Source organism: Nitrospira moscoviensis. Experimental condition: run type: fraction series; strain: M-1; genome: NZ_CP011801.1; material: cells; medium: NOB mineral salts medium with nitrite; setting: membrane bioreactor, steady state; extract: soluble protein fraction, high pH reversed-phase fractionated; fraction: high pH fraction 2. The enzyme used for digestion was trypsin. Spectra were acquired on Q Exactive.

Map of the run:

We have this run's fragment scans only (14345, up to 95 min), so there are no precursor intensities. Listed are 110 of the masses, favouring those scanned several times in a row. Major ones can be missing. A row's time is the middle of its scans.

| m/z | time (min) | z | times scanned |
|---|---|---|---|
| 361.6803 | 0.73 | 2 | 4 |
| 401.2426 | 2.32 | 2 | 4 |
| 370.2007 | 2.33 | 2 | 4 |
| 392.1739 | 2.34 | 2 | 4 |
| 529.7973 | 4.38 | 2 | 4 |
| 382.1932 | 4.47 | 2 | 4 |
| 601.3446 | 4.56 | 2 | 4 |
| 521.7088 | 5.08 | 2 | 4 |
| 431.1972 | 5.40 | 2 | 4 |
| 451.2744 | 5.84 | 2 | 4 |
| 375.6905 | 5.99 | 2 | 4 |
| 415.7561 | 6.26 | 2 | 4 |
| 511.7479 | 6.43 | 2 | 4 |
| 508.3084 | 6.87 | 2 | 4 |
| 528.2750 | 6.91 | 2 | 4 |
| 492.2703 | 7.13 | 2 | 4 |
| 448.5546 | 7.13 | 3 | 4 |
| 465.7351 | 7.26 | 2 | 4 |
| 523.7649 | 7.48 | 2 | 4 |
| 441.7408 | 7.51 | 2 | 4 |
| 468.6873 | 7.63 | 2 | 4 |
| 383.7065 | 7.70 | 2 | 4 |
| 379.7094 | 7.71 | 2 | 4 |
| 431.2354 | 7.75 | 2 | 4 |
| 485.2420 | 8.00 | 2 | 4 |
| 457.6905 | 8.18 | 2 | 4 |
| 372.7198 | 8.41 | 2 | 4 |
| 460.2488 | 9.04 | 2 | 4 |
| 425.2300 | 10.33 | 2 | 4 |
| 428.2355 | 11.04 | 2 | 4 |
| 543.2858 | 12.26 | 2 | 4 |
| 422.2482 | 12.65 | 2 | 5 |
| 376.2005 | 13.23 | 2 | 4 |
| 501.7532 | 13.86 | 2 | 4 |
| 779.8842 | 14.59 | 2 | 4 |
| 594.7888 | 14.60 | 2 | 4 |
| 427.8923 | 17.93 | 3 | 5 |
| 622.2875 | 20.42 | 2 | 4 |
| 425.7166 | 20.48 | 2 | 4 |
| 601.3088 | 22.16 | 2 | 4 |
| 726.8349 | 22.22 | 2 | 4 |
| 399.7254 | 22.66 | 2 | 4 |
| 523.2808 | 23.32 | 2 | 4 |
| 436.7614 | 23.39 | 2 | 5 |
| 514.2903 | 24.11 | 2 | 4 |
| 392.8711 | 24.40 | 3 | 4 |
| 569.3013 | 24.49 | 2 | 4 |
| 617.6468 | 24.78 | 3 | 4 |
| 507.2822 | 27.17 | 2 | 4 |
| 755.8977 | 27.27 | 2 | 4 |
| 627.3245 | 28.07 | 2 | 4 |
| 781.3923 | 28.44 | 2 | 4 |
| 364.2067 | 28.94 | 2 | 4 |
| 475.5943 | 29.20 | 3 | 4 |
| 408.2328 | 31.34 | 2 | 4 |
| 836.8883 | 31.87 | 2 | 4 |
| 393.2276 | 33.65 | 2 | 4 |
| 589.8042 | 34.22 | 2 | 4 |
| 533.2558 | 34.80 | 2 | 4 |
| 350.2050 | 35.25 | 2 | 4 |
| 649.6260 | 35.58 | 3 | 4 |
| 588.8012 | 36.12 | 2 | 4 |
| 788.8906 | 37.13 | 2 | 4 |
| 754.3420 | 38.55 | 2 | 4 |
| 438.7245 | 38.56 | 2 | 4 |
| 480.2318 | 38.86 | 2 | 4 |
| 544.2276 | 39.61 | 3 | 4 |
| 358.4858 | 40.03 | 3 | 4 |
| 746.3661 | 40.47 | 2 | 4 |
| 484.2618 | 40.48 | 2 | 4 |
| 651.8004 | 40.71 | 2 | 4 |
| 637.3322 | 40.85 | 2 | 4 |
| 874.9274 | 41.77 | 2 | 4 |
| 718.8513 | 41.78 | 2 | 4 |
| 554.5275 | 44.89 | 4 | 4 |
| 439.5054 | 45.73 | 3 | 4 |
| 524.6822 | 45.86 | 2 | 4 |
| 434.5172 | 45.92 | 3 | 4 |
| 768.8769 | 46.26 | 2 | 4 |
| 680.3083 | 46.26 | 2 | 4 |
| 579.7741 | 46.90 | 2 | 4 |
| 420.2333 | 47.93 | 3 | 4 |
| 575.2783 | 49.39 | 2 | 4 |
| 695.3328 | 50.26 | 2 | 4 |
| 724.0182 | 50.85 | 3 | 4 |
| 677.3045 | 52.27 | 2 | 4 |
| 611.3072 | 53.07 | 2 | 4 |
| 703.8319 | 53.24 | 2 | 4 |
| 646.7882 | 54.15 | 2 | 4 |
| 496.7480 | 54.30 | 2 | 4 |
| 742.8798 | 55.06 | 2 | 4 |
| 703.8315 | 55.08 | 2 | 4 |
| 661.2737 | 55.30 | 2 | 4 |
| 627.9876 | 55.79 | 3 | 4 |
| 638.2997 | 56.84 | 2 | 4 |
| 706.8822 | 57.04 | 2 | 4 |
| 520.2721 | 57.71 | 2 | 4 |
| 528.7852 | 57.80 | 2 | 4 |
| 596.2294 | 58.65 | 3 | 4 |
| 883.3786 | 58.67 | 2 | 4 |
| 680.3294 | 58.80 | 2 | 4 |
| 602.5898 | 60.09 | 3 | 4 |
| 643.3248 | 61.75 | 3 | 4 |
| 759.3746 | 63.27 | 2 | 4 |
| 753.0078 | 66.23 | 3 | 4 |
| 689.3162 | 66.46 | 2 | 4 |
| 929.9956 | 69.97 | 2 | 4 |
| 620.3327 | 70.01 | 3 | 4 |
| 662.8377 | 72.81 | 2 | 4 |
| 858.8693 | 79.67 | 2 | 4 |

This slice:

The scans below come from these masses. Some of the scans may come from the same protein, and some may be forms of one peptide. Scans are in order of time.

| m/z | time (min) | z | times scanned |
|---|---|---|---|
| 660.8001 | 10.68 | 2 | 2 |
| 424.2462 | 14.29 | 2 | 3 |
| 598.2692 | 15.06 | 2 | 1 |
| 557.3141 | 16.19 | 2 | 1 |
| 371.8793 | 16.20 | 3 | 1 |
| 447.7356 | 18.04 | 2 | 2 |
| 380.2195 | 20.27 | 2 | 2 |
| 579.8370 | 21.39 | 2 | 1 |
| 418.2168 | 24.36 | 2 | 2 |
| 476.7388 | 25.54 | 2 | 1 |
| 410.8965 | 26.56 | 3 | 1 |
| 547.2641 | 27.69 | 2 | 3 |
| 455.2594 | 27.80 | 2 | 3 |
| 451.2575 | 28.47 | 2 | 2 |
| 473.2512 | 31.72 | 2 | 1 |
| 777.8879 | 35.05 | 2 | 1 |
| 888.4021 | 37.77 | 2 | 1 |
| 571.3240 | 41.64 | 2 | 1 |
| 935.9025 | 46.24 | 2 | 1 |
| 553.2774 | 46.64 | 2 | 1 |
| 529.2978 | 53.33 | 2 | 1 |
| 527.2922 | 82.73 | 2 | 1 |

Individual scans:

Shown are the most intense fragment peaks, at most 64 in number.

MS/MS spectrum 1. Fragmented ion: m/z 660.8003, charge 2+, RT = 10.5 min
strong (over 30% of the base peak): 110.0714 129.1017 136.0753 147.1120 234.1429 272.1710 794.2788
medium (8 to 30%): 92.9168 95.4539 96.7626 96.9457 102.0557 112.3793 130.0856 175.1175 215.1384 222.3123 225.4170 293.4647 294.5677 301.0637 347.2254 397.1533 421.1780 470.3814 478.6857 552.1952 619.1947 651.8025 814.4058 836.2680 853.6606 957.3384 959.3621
Potential peptides: none found

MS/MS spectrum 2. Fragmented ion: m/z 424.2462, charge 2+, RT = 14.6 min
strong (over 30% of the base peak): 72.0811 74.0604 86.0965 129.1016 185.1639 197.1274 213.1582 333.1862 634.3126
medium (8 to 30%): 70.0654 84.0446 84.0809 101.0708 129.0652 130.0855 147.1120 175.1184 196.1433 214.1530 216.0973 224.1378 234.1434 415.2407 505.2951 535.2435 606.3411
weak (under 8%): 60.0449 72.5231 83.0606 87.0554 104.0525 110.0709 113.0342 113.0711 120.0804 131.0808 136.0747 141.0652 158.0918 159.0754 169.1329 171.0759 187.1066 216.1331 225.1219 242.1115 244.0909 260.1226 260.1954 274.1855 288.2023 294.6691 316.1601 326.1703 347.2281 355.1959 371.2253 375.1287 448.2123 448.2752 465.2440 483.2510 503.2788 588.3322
Potential peptides:
- QLTGTLSK - 99%
From: Protein GrpE (grpE, A0A0K2GD65)
Peak identities:
ion	m/z
immonium S	60.04
immonium T	74.06
immonium Q-NH3	84.04
immonium K-NH3	84.08
immonium L/I	86.10
a1	101.07
y1-H2O	129.10
y1-NH3	130.09
y1	147.11
a2	214.15
y2-H2O	216.13
b2-H2O	224.14
b2-NH3	225.12
y2	234.14
internal-TGT-H2O	242.11
internal-TGT	260.12
y6-H2O(2+)	294.67
b3-NH3	326.17
y3	347.23
prec-H2O(2+)	415.24
y4	448.28
b5-H2O	483.25
y5	505.30
y6-H2O	588.33
y6	606.34

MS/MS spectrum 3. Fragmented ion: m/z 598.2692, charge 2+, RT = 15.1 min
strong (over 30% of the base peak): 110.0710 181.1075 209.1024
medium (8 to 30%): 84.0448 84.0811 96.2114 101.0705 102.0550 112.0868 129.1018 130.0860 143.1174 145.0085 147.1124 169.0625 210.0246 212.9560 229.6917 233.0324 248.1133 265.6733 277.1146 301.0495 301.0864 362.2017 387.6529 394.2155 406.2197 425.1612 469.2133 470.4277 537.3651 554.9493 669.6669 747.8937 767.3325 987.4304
Potential peptides:
- HAGYFEESQK - 90%
From: Galactose-1-phosphate uridylyltransferase (galT, A0A0K2GGP8)
Peak identities:
ion	m/z
immonium E-H2O	84.04
immonium K-NH3	84.08
immonium Q	101.07
immonium E	102.06
immonium H	110.07
y1-H2O	129.10
y1-NH3	130.09
y1	147.11
a2	181.11
b2	209.10
b3-H2O	248.11
y3	362.20
y8	987.43

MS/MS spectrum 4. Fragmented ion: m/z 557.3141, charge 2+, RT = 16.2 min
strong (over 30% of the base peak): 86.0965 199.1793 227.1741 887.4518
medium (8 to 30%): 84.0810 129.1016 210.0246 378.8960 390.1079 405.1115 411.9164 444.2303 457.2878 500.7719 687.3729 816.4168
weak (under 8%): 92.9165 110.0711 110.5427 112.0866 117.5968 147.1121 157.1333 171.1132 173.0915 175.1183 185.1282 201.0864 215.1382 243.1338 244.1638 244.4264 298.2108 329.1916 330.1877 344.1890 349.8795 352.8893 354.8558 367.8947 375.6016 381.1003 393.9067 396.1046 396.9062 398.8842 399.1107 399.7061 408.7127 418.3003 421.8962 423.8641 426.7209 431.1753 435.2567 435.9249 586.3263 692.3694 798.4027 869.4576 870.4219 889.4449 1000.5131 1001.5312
Potential peptides:
- LLAETEKGPR - 99%
From: Uncharacterized protein (NITMOv2_0482, A0A0K2G7J4)
Peak identities:
ion	m/z
immonium K-NH3	84.08
immonium L/I	86.10
immonium R-NH3	112.09
internal-LA-CO	157.13
internal-AE-CO	173.09
y1	175.12
internal-LA	185.13
a2	199.18
internal-AE	201.09
b2	227.17
b3	298.21
y3	329.19
y6(2+)	344.19
y7-H2O(2+)	399.71
y7(2+)	408.71
internal-AETE	431.18
y8(2+)	444.23
y4	457.29
y9(2+)	500.77
y5	586.33
y6	687.37
y7-H2O	798.40
y7	816.42
y8-NH3	870.42
y8	887.45

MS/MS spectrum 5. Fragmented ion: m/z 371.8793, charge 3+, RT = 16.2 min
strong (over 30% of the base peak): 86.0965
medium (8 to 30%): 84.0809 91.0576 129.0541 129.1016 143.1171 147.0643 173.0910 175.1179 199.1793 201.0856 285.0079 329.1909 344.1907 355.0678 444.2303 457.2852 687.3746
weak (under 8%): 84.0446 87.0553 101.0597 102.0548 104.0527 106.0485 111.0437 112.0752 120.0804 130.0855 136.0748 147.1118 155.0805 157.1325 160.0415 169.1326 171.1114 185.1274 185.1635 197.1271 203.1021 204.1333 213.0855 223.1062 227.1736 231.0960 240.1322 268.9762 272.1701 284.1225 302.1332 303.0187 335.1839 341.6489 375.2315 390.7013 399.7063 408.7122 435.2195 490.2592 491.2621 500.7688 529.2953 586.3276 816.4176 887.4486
The same neutral mass as scan 4, in a different charge state and at about the same time. The peaks in common include that scan's y5, y6, y6(2+), y7, y7(2+), y8, y8(2+) and y9(2+).
Potential peptides:
- LLAETEKGPR - 99%
From: Uncharacterized protein (NITMOv2_0482, A0A0K2G7J4)
Peak identities:
ion	m/z
immonium E-H2O	84.04
immonium K-NH3	84.08
immonium L/I	86.10
immonium E	102.05
internal-GP	155.08
internal-LA-CO	157.13
internal-AE-CO	173.09
y1	175.12
internal-LA	185.13
a2	199.18
internal-AE	201.09
internal-ET-CO	203.10
internal-ET-H2O	213.09
b2	227.17
internal-ET	231.10
y2	272.17
internal-AET-H2O	284.12
internal-AET	302.13
y3	329.19
y6-H2O(2+)	335.18
y6(2+)	344.19
y7-H2O(2+)	399.71
y7(2+)	408.71
y8(2+)	444.23
y4	457.29
y9(2+)	500.77
y5	586.33
y6	687.37
y7	816.42
y8	887.45

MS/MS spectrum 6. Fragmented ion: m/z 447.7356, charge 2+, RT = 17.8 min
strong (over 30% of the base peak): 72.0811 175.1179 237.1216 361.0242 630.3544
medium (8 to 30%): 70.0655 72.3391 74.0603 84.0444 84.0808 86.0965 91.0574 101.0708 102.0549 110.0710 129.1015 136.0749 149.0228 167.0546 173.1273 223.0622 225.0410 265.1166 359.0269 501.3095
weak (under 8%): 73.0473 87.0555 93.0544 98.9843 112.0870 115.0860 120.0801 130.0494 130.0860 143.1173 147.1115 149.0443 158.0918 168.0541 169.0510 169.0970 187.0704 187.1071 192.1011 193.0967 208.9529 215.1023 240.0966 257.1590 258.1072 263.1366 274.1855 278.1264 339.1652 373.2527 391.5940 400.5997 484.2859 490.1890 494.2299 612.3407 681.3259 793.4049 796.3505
Potential peptides:
- TYEQVVR - 99%
From: PDZ domain-containing protein (NITMOv2_0141, A0A0K2G6I2)
Peak identities:
ion	m/z
immonium V	72.08
a1	74.06
immonium E-H2O	84.04
immonium Q	101.07
immonium E	102.05
immonium R-NH3	112.09
immonium Y	136.07
y1-NH3	158.09
y1	175.12
a2	237.12
internal-EQ-H2O	240.10
y2-NH3	257.16
internal-EQ	258.11
b2	265.12
y2	274.19
y3	373.25
y4-NH3	484.29
y4	501.31
y5-H2O	612.34
y5	630.35

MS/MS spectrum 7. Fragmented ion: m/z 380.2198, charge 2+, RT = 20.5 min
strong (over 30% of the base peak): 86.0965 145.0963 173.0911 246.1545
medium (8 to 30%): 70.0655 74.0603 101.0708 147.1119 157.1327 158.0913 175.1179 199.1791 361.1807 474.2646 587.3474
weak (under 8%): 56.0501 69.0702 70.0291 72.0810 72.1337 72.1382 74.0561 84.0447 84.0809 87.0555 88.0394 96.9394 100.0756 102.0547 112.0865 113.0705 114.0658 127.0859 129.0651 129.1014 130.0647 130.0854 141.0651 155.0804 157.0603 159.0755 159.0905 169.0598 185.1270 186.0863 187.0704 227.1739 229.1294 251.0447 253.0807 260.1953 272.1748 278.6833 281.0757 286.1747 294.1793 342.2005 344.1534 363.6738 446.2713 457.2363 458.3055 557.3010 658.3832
Potential peptides:
- TAILDAR - 99%
From: Sulfurtransferase (NITMOv2_3597, A0A0K2GGM9)
Peak identities:
ion	m/z
a1	74.06
immonium L/I	86.10
immonium D	88.04
immonium R-NH3	112.09
a2	145.10
b2-H2O	155.08
internal-AI-CO	157.13
y1-NH3	158.09
internal-DA-CO	159.08
b2	173.09
y1	175.12
internal-AI	185.13
internal-DA	187.07
internal-IL-CO	199.18
internal-IL	227.17
y2-NH3	229.13
y2	246.15
b3	286.17
y5(2+)	294.18
internal-ILD	342.20
y3-NH3	344.15
y3	361.18
y4-NH3	457.24
y4	474.26
y5	587.35
y6	658.38

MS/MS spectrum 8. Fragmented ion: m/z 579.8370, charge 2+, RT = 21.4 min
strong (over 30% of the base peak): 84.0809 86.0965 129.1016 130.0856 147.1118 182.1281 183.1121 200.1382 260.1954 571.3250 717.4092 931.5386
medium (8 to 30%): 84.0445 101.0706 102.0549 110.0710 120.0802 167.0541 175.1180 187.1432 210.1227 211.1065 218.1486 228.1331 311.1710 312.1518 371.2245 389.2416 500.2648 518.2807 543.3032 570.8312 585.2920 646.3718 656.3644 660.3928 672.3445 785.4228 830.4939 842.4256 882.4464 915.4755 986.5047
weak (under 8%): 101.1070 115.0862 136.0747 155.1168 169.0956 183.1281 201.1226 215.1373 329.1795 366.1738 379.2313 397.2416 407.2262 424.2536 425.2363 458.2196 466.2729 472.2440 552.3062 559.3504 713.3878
Potential peptides:
- QVTIAKEELK - 99%
From: Sulfurtransferase (NITMOv2_3597, A0A0K2GGM9)
Peak identities:
ion	m/z
immonium E-H2O	84.04
immonium K-NH3	84.08
immonium L/I	86.10
a1	101.07
immonium K	101.11
immonium E	102.05
y1-H2O	129.10
y1-NH3	130.09
y1	147.11
internal-VT-H2O	183.11
internal-TI-CO	187.14
a2	200.14
internal-VT	201.12
b2-H2O	210.12
b2-NH3	211.11
internal-TI	215.14
b2	228.13
y2	260.20
b3-H2O	311.17
b3-NH3	312.15
b3	329.18
y3-H2O	371.22
b4-H2O	424.25
b4-NH3	425.24
internal-AKEE	458.22
y8(2+)	466.27
y4-H2O	500.26
y4	518.28
prec-H2O(2+)	570.83
prec-NH3(2+)	571.33
y5	646.37
y6	717.41
y7	830.49
b8-NH3	882.45
y8	931.54

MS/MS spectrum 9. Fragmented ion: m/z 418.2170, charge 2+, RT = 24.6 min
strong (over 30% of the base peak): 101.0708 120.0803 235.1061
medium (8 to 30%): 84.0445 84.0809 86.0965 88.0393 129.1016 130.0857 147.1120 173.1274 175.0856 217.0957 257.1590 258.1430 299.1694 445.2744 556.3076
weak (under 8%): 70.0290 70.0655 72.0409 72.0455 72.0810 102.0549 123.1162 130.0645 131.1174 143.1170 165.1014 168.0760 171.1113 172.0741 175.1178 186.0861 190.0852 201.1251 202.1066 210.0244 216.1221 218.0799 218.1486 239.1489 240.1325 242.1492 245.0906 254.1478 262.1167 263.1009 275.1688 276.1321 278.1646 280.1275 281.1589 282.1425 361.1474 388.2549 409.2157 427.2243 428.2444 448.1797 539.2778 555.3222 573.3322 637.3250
Potential peptides:
- DFQGLQK - 99%
From: Sulfurtransferase (NITMOv2_3597, A0A0K2GGM9)
Peak identities:
ion	m/z
immonium Q-NH3	84.04
immonium K-NH3	84.08
immonium L/I	86.10
a1	88.04
immonium Q	101.07
immonium F	120.08
y1-H2O	129.10
y1-NH3	130.09
internal-GL-CO	143.12
y1	147.11
internal-GL	171.11
internal-QG	186.09
a2	235.11
internal-LQ	242.15
b2-H2O	245.09
y2-H2O	257.16
y2-NH3	258.14
b2	263.10
y2	275.17
internal-FQ	276.13
internal-QGL	299.17
y3	388.25
prec-H2O(2+)	409.22
internal-QGLQ	427.22
y4-NH3	428.24
y4	445.27
b4	448.18
y5-NH3	556.31
y5	573.33

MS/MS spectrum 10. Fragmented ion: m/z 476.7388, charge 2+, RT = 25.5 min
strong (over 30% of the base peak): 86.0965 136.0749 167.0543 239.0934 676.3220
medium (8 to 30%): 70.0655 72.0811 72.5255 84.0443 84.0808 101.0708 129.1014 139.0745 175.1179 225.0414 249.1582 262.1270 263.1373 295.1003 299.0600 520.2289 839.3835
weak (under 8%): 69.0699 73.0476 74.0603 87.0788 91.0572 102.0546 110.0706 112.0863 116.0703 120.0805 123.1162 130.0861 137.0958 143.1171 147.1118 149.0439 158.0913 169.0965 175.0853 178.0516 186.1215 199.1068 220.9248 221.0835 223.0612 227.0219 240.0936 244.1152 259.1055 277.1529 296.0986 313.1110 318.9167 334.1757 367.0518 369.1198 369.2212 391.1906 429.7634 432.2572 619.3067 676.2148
Potential peptides:
- IYGVESER - 99%
From: BioF2-like acetyltransferase domain-containing protein (NITMOv2_3382, A0A0K2GFZ2)
Peak identities:
ion	m/z
immonium V	72.08
immonium E-H2O	84.04
immonium L/I	86.10
immonium E	102.05
immonium R-NH3	112.09
immonium Y	136.07
y1-NH3	158.09
y1	175.12
a2	249.16
b2	277.15
b3	334.18
y3	391.19
y4	520.23
y5	619.31
y6	676.32
y7	839.38

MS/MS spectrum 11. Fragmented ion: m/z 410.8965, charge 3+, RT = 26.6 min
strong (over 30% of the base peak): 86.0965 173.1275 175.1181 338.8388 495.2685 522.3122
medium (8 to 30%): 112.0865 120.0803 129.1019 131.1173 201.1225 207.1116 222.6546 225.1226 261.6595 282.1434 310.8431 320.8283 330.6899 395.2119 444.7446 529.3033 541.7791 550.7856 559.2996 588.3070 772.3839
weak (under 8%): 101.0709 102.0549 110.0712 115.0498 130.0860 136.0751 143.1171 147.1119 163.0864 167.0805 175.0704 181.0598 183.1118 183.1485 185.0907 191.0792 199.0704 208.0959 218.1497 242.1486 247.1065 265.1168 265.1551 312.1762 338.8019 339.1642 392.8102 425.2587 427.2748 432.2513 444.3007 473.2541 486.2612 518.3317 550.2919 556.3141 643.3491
Potential peptides:
- LQTVESEIRR - 99%
From: Polymerase nucleotidyl transferase domain-containing protein (NITMOv2_3208, A0A0K2GG52)
Peak identities:
ion	m/z
immonium L/I	86.10
immonium Q	101.07
immonium E	102.05
immonium R-NH3	112.09
internal-TV-CO	173.13
y1	175.12
internal-TV-H2O	183.11
internal-TV	201.12
y3(2+)	222.65
b2-NH3	225.12
b2	242.15
y5(2+)	330.69
y6(2+)	395.21
y3-NH3	427.27
y3	444.30
y7(2+)	444.74
y8-H2O(2+)	486.26
y8(2+)	495.27
y9-H2O(2+)	550.29
y9-NH3(2+)	550.79
y4-NH3	556.31
y9(2+)	559.30
y5-NH3	643.35
y6-NH3	772.38

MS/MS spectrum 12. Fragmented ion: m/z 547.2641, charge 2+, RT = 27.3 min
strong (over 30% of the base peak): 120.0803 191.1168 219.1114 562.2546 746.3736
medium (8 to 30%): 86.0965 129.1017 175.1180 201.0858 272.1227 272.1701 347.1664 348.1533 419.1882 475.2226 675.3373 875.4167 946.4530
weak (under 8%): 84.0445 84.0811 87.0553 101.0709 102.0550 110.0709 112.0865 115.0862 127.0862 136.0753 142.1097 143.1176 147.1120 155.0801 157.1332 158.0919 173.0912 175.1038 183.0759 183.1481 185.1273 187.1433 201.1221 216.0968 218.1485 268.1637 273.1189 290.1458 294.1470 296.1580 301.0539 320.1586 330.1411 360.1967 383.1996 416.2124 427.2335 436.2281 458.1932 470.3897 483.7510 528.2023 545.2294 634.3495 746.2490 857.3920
Potential peptides:
- FAEAISQGDR - 99%
From: Uncharacterized protein (NITMOv2_4591, A0A0K2GJ39)
Peak identities:
ion	m/z
immonium E-H2O	84.04
immonium L/I	86.10
immonium Q	101.07
immonium E	102.06
immonium R-NH3	112.09
immonium F	120.08
internal-AI-CO	157.13
y1-NH3	158.09
internal-AE-CO	173.09
y1	175.12
internal-AE-H2O	183.08
internal-AI	185.13
a2	191.12
internal-AE	201.09
internal-IS	201.12
internal-SQ	216.10
b2	219.11
internal-AEA	272.12
y2-NH3	273.12
y2	290.15
a3	320.16
b3-H2O	330.14
y3	347.17
b3	348.15
b4	419.19
y4-NH3	458.19
y4	475.22
y5-NH3	545.23
y5	562.25
y6	675.34
y7	746.37
y8	875.42
y9	946.45

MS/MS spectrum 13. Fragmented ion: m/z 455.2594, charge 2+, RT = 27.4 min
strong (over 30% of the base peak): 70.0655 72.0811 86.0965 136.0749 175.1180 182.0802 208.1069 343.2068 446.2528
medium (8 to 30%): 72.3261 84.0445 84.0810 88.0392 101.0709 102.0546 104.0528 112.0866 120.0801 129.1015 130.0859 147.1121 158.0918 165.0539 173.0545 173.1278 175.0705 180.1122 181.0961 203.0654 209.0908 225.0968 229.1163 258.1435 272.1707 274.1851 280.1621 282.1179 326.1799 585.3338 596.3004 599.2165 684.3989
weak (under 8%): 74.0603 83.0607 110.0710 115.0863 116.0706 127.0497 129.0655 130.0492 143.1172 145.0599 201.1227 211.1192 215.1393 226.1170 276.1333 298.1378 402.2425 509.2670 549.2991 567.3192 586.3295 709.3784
Potential peptides:
- QPVELPAR - 98%
From: Uncharacterized protein (NITMOv2_0482, A0A0K2G7J4)
Peak identities:
ion	m/z
immonium P	70.07
immonium V	72.08
immonium E-H2O	84.04
immonium L/I	86.10
a1	101.07
immonium E	102.05
immonium R-NH3	112.09
y1-NH3	158.09
y1	175.12
internal-VE-CO	201.12
b2-H2O	208.11
b2-NH3	209.09
b2	226.12
internal-VE	229.12
y3-NH3	326.18
y3	343.21
prec-H2O(2+)	446.25
b5-H2O	549.30
y5	585.33
y6	684.40

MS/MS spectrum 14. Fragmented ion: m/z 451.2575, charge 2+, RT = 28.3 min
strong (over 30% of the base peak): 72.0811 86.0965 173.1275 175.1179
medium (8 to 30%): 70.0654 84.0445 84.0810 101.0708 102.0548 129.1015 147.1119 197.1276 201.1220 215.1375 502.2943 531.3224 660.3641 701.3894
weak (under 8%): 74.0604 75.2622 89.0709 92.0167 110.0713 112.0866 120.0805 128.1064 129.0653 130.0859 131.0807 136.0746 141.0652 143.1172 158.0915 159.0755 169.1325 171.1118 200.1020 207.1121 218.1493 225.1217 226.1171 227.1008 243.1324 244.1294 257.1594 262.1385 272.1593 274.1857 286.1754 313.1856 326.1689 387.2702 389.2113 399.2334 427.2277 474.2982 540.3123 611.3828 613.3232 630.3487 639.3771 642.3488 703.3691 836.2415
Potential peptides:
- TVAQLVDR - 99%
From: DNA ligase (ligA, A0A0K2GCN1)
Peak identities:
ion	m/z
immonium V	72.08
a1	74.06
immonium Q-NH3	84.04
immonium L/I	86.10
immonium Q	101.07
immonium R-NH3	112.09
internal-VA-CO	143.12
y1-NH3	158.09
internal-VA	171.11
a2	173.13
y1	175.12
internal-AQ	200.10
b2	201.12
b3	272.16
internal-AQL	313.19
y3	389.21
y4	502.29
y5-NH3	613.32
y5	630.35
y6	701.39

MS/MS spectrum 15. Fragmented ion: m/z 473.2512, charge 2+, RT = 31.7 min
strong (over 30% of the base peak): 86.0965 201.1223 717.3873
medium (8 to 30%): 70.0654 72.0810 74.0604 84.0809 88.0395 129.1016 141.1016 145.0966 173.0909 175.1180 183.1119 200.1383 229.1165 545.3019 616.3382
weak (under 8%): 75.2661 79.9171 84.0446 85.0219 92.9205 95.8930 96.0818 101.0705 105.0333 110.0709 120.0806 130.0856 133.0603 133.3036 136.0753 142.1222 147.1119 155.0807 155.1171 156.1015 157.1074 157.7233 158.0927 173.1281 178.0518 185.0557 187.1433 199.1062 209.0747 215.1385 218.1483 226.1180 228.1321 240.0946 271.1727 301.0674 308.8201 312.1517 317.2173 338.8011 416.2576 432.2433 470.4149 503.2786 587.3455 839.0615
Potential peptides:
- DITAEQLR - 98%
From: Glutamate synthase [NADPH] small chain (gltD, A0A0K2GGQ9)
Peak identities:
ion	m/z
immonium T	74.06
immonium E-H2O	84.04
immonium L/I	86.10
a1	88.04
immonium Q	101.07
internal-TA-CO	145.10
internal-TA-H2O	155.08
y1-H2O	157.11
y1-NH3	158.09
internal-TA	173.09
y1	175.12
internal-IT-CO	187.14
a2	201.12
internal-IT	215.14
b2	229.12
y2-NH3	271.17
b3-H2O	312.15
y3	416.26
y4	545.30
y5	616.34
y6	717.39

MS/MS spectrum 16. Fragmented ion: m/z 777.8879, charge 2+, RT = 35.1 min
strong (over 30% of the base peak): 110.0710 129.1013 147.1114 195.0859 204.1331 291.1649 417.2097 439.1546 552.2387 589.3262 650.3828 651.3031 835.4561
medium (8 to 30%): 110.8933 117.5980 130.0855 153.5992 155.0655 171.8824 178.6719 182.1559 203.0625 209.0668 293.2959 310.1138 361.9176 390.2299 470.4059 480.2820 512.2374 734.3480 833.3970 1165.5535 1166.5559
Potential peptides:
- HGDEIVTVDGAAVSGK - 99%
From: PDZ domain-containing protein (NITMOv2_0141, A0A0K2G6I2)
Peak identities:
ion	m/z
immonium H	110.07
y1-H2O	129.10
y1-NH3	130.09
y1	147.11
b2	195.09
y2	204.13
y3	291.16
b3	310.11
y4	390.23
b8-H2O(2+)	417.21
b4	439.15
b10(2+)	512.24
b5	552.24
y7	589.33
b6	651.30
b7-H2O	734.35
b12	1165.55
b12+i	1166.56

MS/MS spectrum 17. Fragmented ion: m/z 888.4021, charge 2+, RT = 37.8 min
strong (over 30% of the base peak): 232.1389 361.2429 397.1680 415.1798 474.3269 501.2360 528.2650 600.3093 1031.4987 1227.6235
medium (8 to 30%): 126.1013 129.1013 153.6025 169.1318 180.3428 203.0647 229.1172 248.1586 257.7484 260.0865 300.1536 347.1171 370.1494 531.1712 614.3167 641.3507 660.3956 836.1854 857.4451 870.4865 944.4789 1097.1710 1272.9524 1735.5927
Potential peptides:
- SDGSSDPVSSGTVVGPDGR - 99%
From: AttH domain-containing protein (NITMOv2_0465, A0A0K2G7H1)
Peak identities:
ion	m/z
b2	203.06
y2	232.14
b3	260.09
b4	347.12
y5	501.24
b6-H2O	531.17
y6	600.31
y13(2+)	614.32
y9	857.45
y10	944.48
y11	1031.50
y13	1227.62

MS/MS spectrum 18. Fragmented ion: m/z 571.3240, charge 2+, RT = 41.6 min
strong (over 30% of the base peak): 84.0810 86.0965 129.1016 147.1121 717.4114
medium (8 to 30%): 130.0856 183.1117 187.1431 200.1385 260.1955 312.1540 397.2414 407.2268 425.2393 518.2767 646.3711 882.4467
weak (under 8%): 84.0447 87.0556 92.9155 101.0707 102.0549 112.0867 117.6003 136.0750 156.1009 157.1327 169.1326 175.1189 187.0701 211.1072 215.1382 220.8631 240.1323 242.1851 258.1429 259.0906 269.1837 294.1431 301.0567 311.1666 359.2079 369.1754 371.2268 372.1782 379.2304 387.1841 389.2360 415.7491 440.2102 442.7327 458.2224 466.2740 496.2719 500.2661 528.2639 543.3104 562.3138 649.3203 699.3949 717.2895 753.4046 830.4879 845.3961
Relative to scan 8, this peptide measures about 17.03 Da lighter. The peaks in common include that scan's y1, y2, y4, y5, y6, y7 and y8(2+). Moved by the same mass: that scan's b2 to 211.11, b3 to 312.15.
Potential peptides:
- (pyro)-QVTIAKEELK - 99%
From: Sulfurtransferase (NITMOv2_3597, A0A0K2GGM9)
Peak identities:
ion	m/z
a1	84.04
immonium K-NH3	84.08
immonium L/I	86.10
immonium Q	101.07
immonium E	102.05
y1-H2O	129.10
y1-NH3	130.09
y1	147.11
a2	183.11
internal-TI-CO	187.14
internal-AK	200.14
b2	211.11
internal-TI	215.14
internal-KE-H2O	240.13
y2-H2O	242.19
internal-KE	258.14
internal-EE	259.09
y2	260.20
b3-H2O	294.14
b3	312.15
y6(2+)	359.21
internal-KEE-H2O	369.18
y3-H2O	371.23
internal-KEE	387.18
y3	389.24
a4	397.24
b4-H2O	407.23
y7(2+)	415.75
b4	425.24
internal-AKEE	458.22
y8(2+)	466.27
b5	496.27
y4-H2O	500.27
y4	518.28
prec-H2O(2+)	562.31
y5	646.37
y6-H2O	699.39
y6	717.41
b7	753.40
y7	830.49
b8	882.45

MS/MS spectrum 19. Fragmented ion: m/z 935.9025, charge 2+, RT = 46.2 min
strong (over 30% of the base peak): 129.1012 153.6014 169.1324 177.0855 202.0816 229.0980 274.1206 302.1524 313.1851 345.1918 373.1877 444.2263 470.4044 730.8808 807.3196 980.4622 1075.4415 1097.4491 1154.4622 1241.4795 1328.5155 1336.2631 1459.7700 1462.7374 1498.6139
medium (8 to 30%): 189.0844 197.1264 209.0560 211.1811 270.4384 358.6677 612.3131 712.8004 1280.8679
Potential peptides:
- AAMVAVSSGPSPSNGEETSA + a sodium ion in place of a proton (+21.982 Da) (site open) - 40%
From: Protein GrpE (grpE, A0A0K2GD65), if the peptide is right
Peak identities:
ion	m/z
y2	177.09
internal-TS	189.08
internal-SN	202.08
b3	274.12
internal-AMV	302.15
a4	345.19
b4	373.19
b5	444.23
b7-H2O	612.31
y11	1097.45
y12	1154.46
y13	1241.48
y14	1328.52
y16	1498.61

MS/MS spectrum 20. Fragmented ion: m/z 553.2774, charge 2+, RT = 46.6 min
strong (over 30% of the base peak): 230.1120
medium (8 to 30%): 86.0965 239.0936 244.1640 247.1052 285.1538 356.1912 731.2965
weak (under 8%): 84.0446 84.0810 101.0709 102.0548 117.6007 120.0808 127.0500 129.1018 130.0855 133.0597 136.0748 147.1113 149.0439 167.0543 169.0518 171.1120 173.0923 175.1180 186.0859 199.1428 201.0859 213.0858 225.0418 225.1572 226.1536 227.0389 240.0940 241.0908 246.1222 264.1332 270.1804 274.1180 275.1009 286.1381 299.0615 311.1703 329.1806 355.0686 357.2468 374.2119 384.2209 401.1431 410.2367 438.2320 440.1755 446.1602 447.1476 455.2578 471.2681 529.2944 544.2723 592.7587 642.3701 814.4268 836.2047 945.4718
Potential peptides:
- QYGDIGDLPK - 99%
From: BioF2-like acetyltransferase domain-containing protein (NITMOv2_3382, A0A0K2GFZ2)
Peak identities:
ion	m/z
immonium Q-NH3	84.04
immonium K-NH3	84.08
immonium L/I	86.10
a1	101.07
y1-H2O	129.10
y1-NH3	130.09
immonium Y	136.07
y1	147.11
y2-H2O	226.15
y2	244.16
a2	264.13
b2-H2O	274.12
b2-NH3	275.10
internal-GDI	286.14
y3	357.25
b4-H2O	446.16
b4-NH3	447.15
y5	529.29
prec-H2O(2+)	544.27
y6	642.37
b7-H2O	731.30
y8	814.43

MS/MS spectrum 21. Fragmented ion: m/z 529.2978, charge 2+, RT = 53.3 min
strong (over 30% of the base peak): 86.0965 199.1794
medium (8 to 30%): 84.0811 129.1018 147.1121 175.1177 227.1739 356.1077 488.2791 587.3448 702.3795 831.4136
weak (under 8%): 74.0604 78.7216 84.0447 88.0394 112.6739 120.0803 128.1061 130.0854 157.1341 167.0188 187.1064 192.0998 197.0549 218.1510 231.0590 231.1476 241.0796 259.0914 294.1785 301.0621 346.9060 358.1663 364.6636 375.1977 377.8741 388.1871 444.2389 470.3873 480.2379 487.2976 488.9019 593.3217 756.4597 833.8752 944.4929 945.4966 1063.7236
Potential peptides:
- LLEDVIAER - 99%
From: Putative Toluene tolerance-type auxiliary component of ABC-type transport system (NITMOv2_3929, A0A0K2GHH4)
Peak identities:
ion	m/z
immonium E-H2O	84.04
immonium L/I	86.10
immonium D	88.04
y1	175.12
a2	199.18
b2	227.17
y5(2+)	294.18
y3-NH3	358.17
y3	375.20
y4	488.28
y5	587.34
y6	702.38
y7	831.41
y8	944.49
y8+i	945.50

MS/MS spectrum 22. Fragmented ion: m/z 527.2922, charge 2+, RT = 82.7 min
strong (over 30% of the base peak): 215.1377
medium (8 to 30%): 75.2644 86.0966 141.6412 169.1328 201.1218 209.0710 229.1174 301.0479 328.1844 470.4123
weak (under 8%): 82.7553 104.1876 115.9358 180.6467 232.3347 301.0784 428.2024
Potential peptides:
- DLVESVPVPV - 90%
From: AAA+ ATPase domain-containing protein (NITMOv2_0260, A0A0K2G752)
Peak identities:
ion	m/z
immonium L/I	86.10
a2	201.12
y2	215.14
b2	229.12
b3	328.18

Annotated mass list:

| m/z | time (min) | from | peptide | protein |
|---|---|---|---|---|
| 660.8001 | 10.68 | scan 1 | unknown | - |
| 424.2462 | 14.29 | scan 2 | QLTGTLSK | grpE |
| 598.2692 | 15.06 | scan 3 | HAGYFEESQK | galT |
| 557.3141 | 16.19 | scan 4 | LLAETEKGPR | Uncharacterized protein (A0A0K2G7J4) |
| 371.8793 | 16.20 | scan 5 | LLAETEKGPR | Uncharacterized protein (A0A0K2G7J4) |
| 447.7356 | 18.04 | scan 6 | TYEQVVR | PDZ domain-containing protein (A0A0K2G6I2) |
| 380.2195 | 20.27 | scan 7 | TAILDAR | Sulfurtransferase (A0A0K2GGM9) |
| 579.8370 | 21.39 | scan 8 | QVTIAKEELK | Sulfurtransferase (A0A0K2GGM9) |
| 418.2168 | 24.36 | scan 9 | DFQGLQK | Sulfurtransferase (A0A0K2GGM9) |
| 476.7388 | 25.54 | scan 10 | IYGVESER | BioF2-like acetyltransferase domain-containing protein (A0A0K2GFZ2) |
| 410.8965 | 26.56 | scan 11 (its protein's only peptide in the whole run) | LQTVESEIRR | Polymerase nucleotidyl transferase domain-containing protein (A0A0K2GG52) (rests on one peptide) |
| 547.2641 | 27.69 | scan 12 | FAEAISQGDR | Uncharacterized protein (A0A0K2GJ39) |
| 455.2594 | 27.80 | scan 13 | QPVELPAR | Uncharacterized protein (A0A0K2G7J4) |
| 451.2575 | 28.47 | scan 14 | TVAQLVDR | ligA |
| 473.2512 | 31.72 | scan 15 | DITAEQLR | gltD |
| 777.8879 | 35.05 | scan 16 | HGDEIVTVDGAAVSGK | PDZ domain-containing protein (A0A0K2G6I2) |
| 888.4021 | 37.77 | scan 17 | SDGSSDPVSSGTVVGPDGR | AttH domain-containing protein (A0A0K2G7H1) |
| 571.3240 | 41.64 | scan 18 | (pyro)-QVTIAKEELK | Sulfurtransferase (A0A0K2GGM9) |
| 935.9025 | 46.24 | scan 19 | AAMVAVSSGPSPSNGEETSA + a sodium ion in place of a proton (+21.982 Da) (site open) (only a guess) | grpE, if the peptide is right |
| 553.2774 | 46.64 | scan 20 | QYGDIGDLPK | BioF2-like acetyltransferase domain-containing protein (A0A0K2GFZ2) |
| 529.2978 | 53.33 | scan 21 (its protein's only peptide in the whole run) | LLEDVIAER | Putative Toluene tolerance-type auxiliary component of ABC-type transport system (A0A0K2GHH4) (rests on one peptide) |
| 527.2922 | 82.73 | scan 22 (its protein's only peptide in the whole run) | DLVESVPVPV | AAA+ ATPase domain-containing protein (A0A0K2G752) (rests on one peptide) |

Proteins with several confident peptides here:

- Scans 4, 5 and 13: 2 peptides of Uncharacterized protein (NITMOv2_0482, A0A0K2G7J4). These scans cover residues 96-103 and 142-151 of its 166 residues.
- Scans 6 and 16: 2 peptides of PDZ domain-containing protein (NITMOv2_0141, A0A0K2G6I2). These scans cover residues 82-104 of its 150 residues.
- Scans 7, 8, 9 and 18: 3 peptides of Sulfurtransferase (NITMOv2_3597, A0A0K2GGM9). These scans cover residues 146-155, 165-171 and 275-281 of its 292 residues.
- Scans 10 and 20: 2 peptides of BioF2-like acetyltransferase domain-containing protein (NITMOv2_3382, A0A0K2GFZ2). These scans cover residues 34-43 and 80-87 of its 408 residues.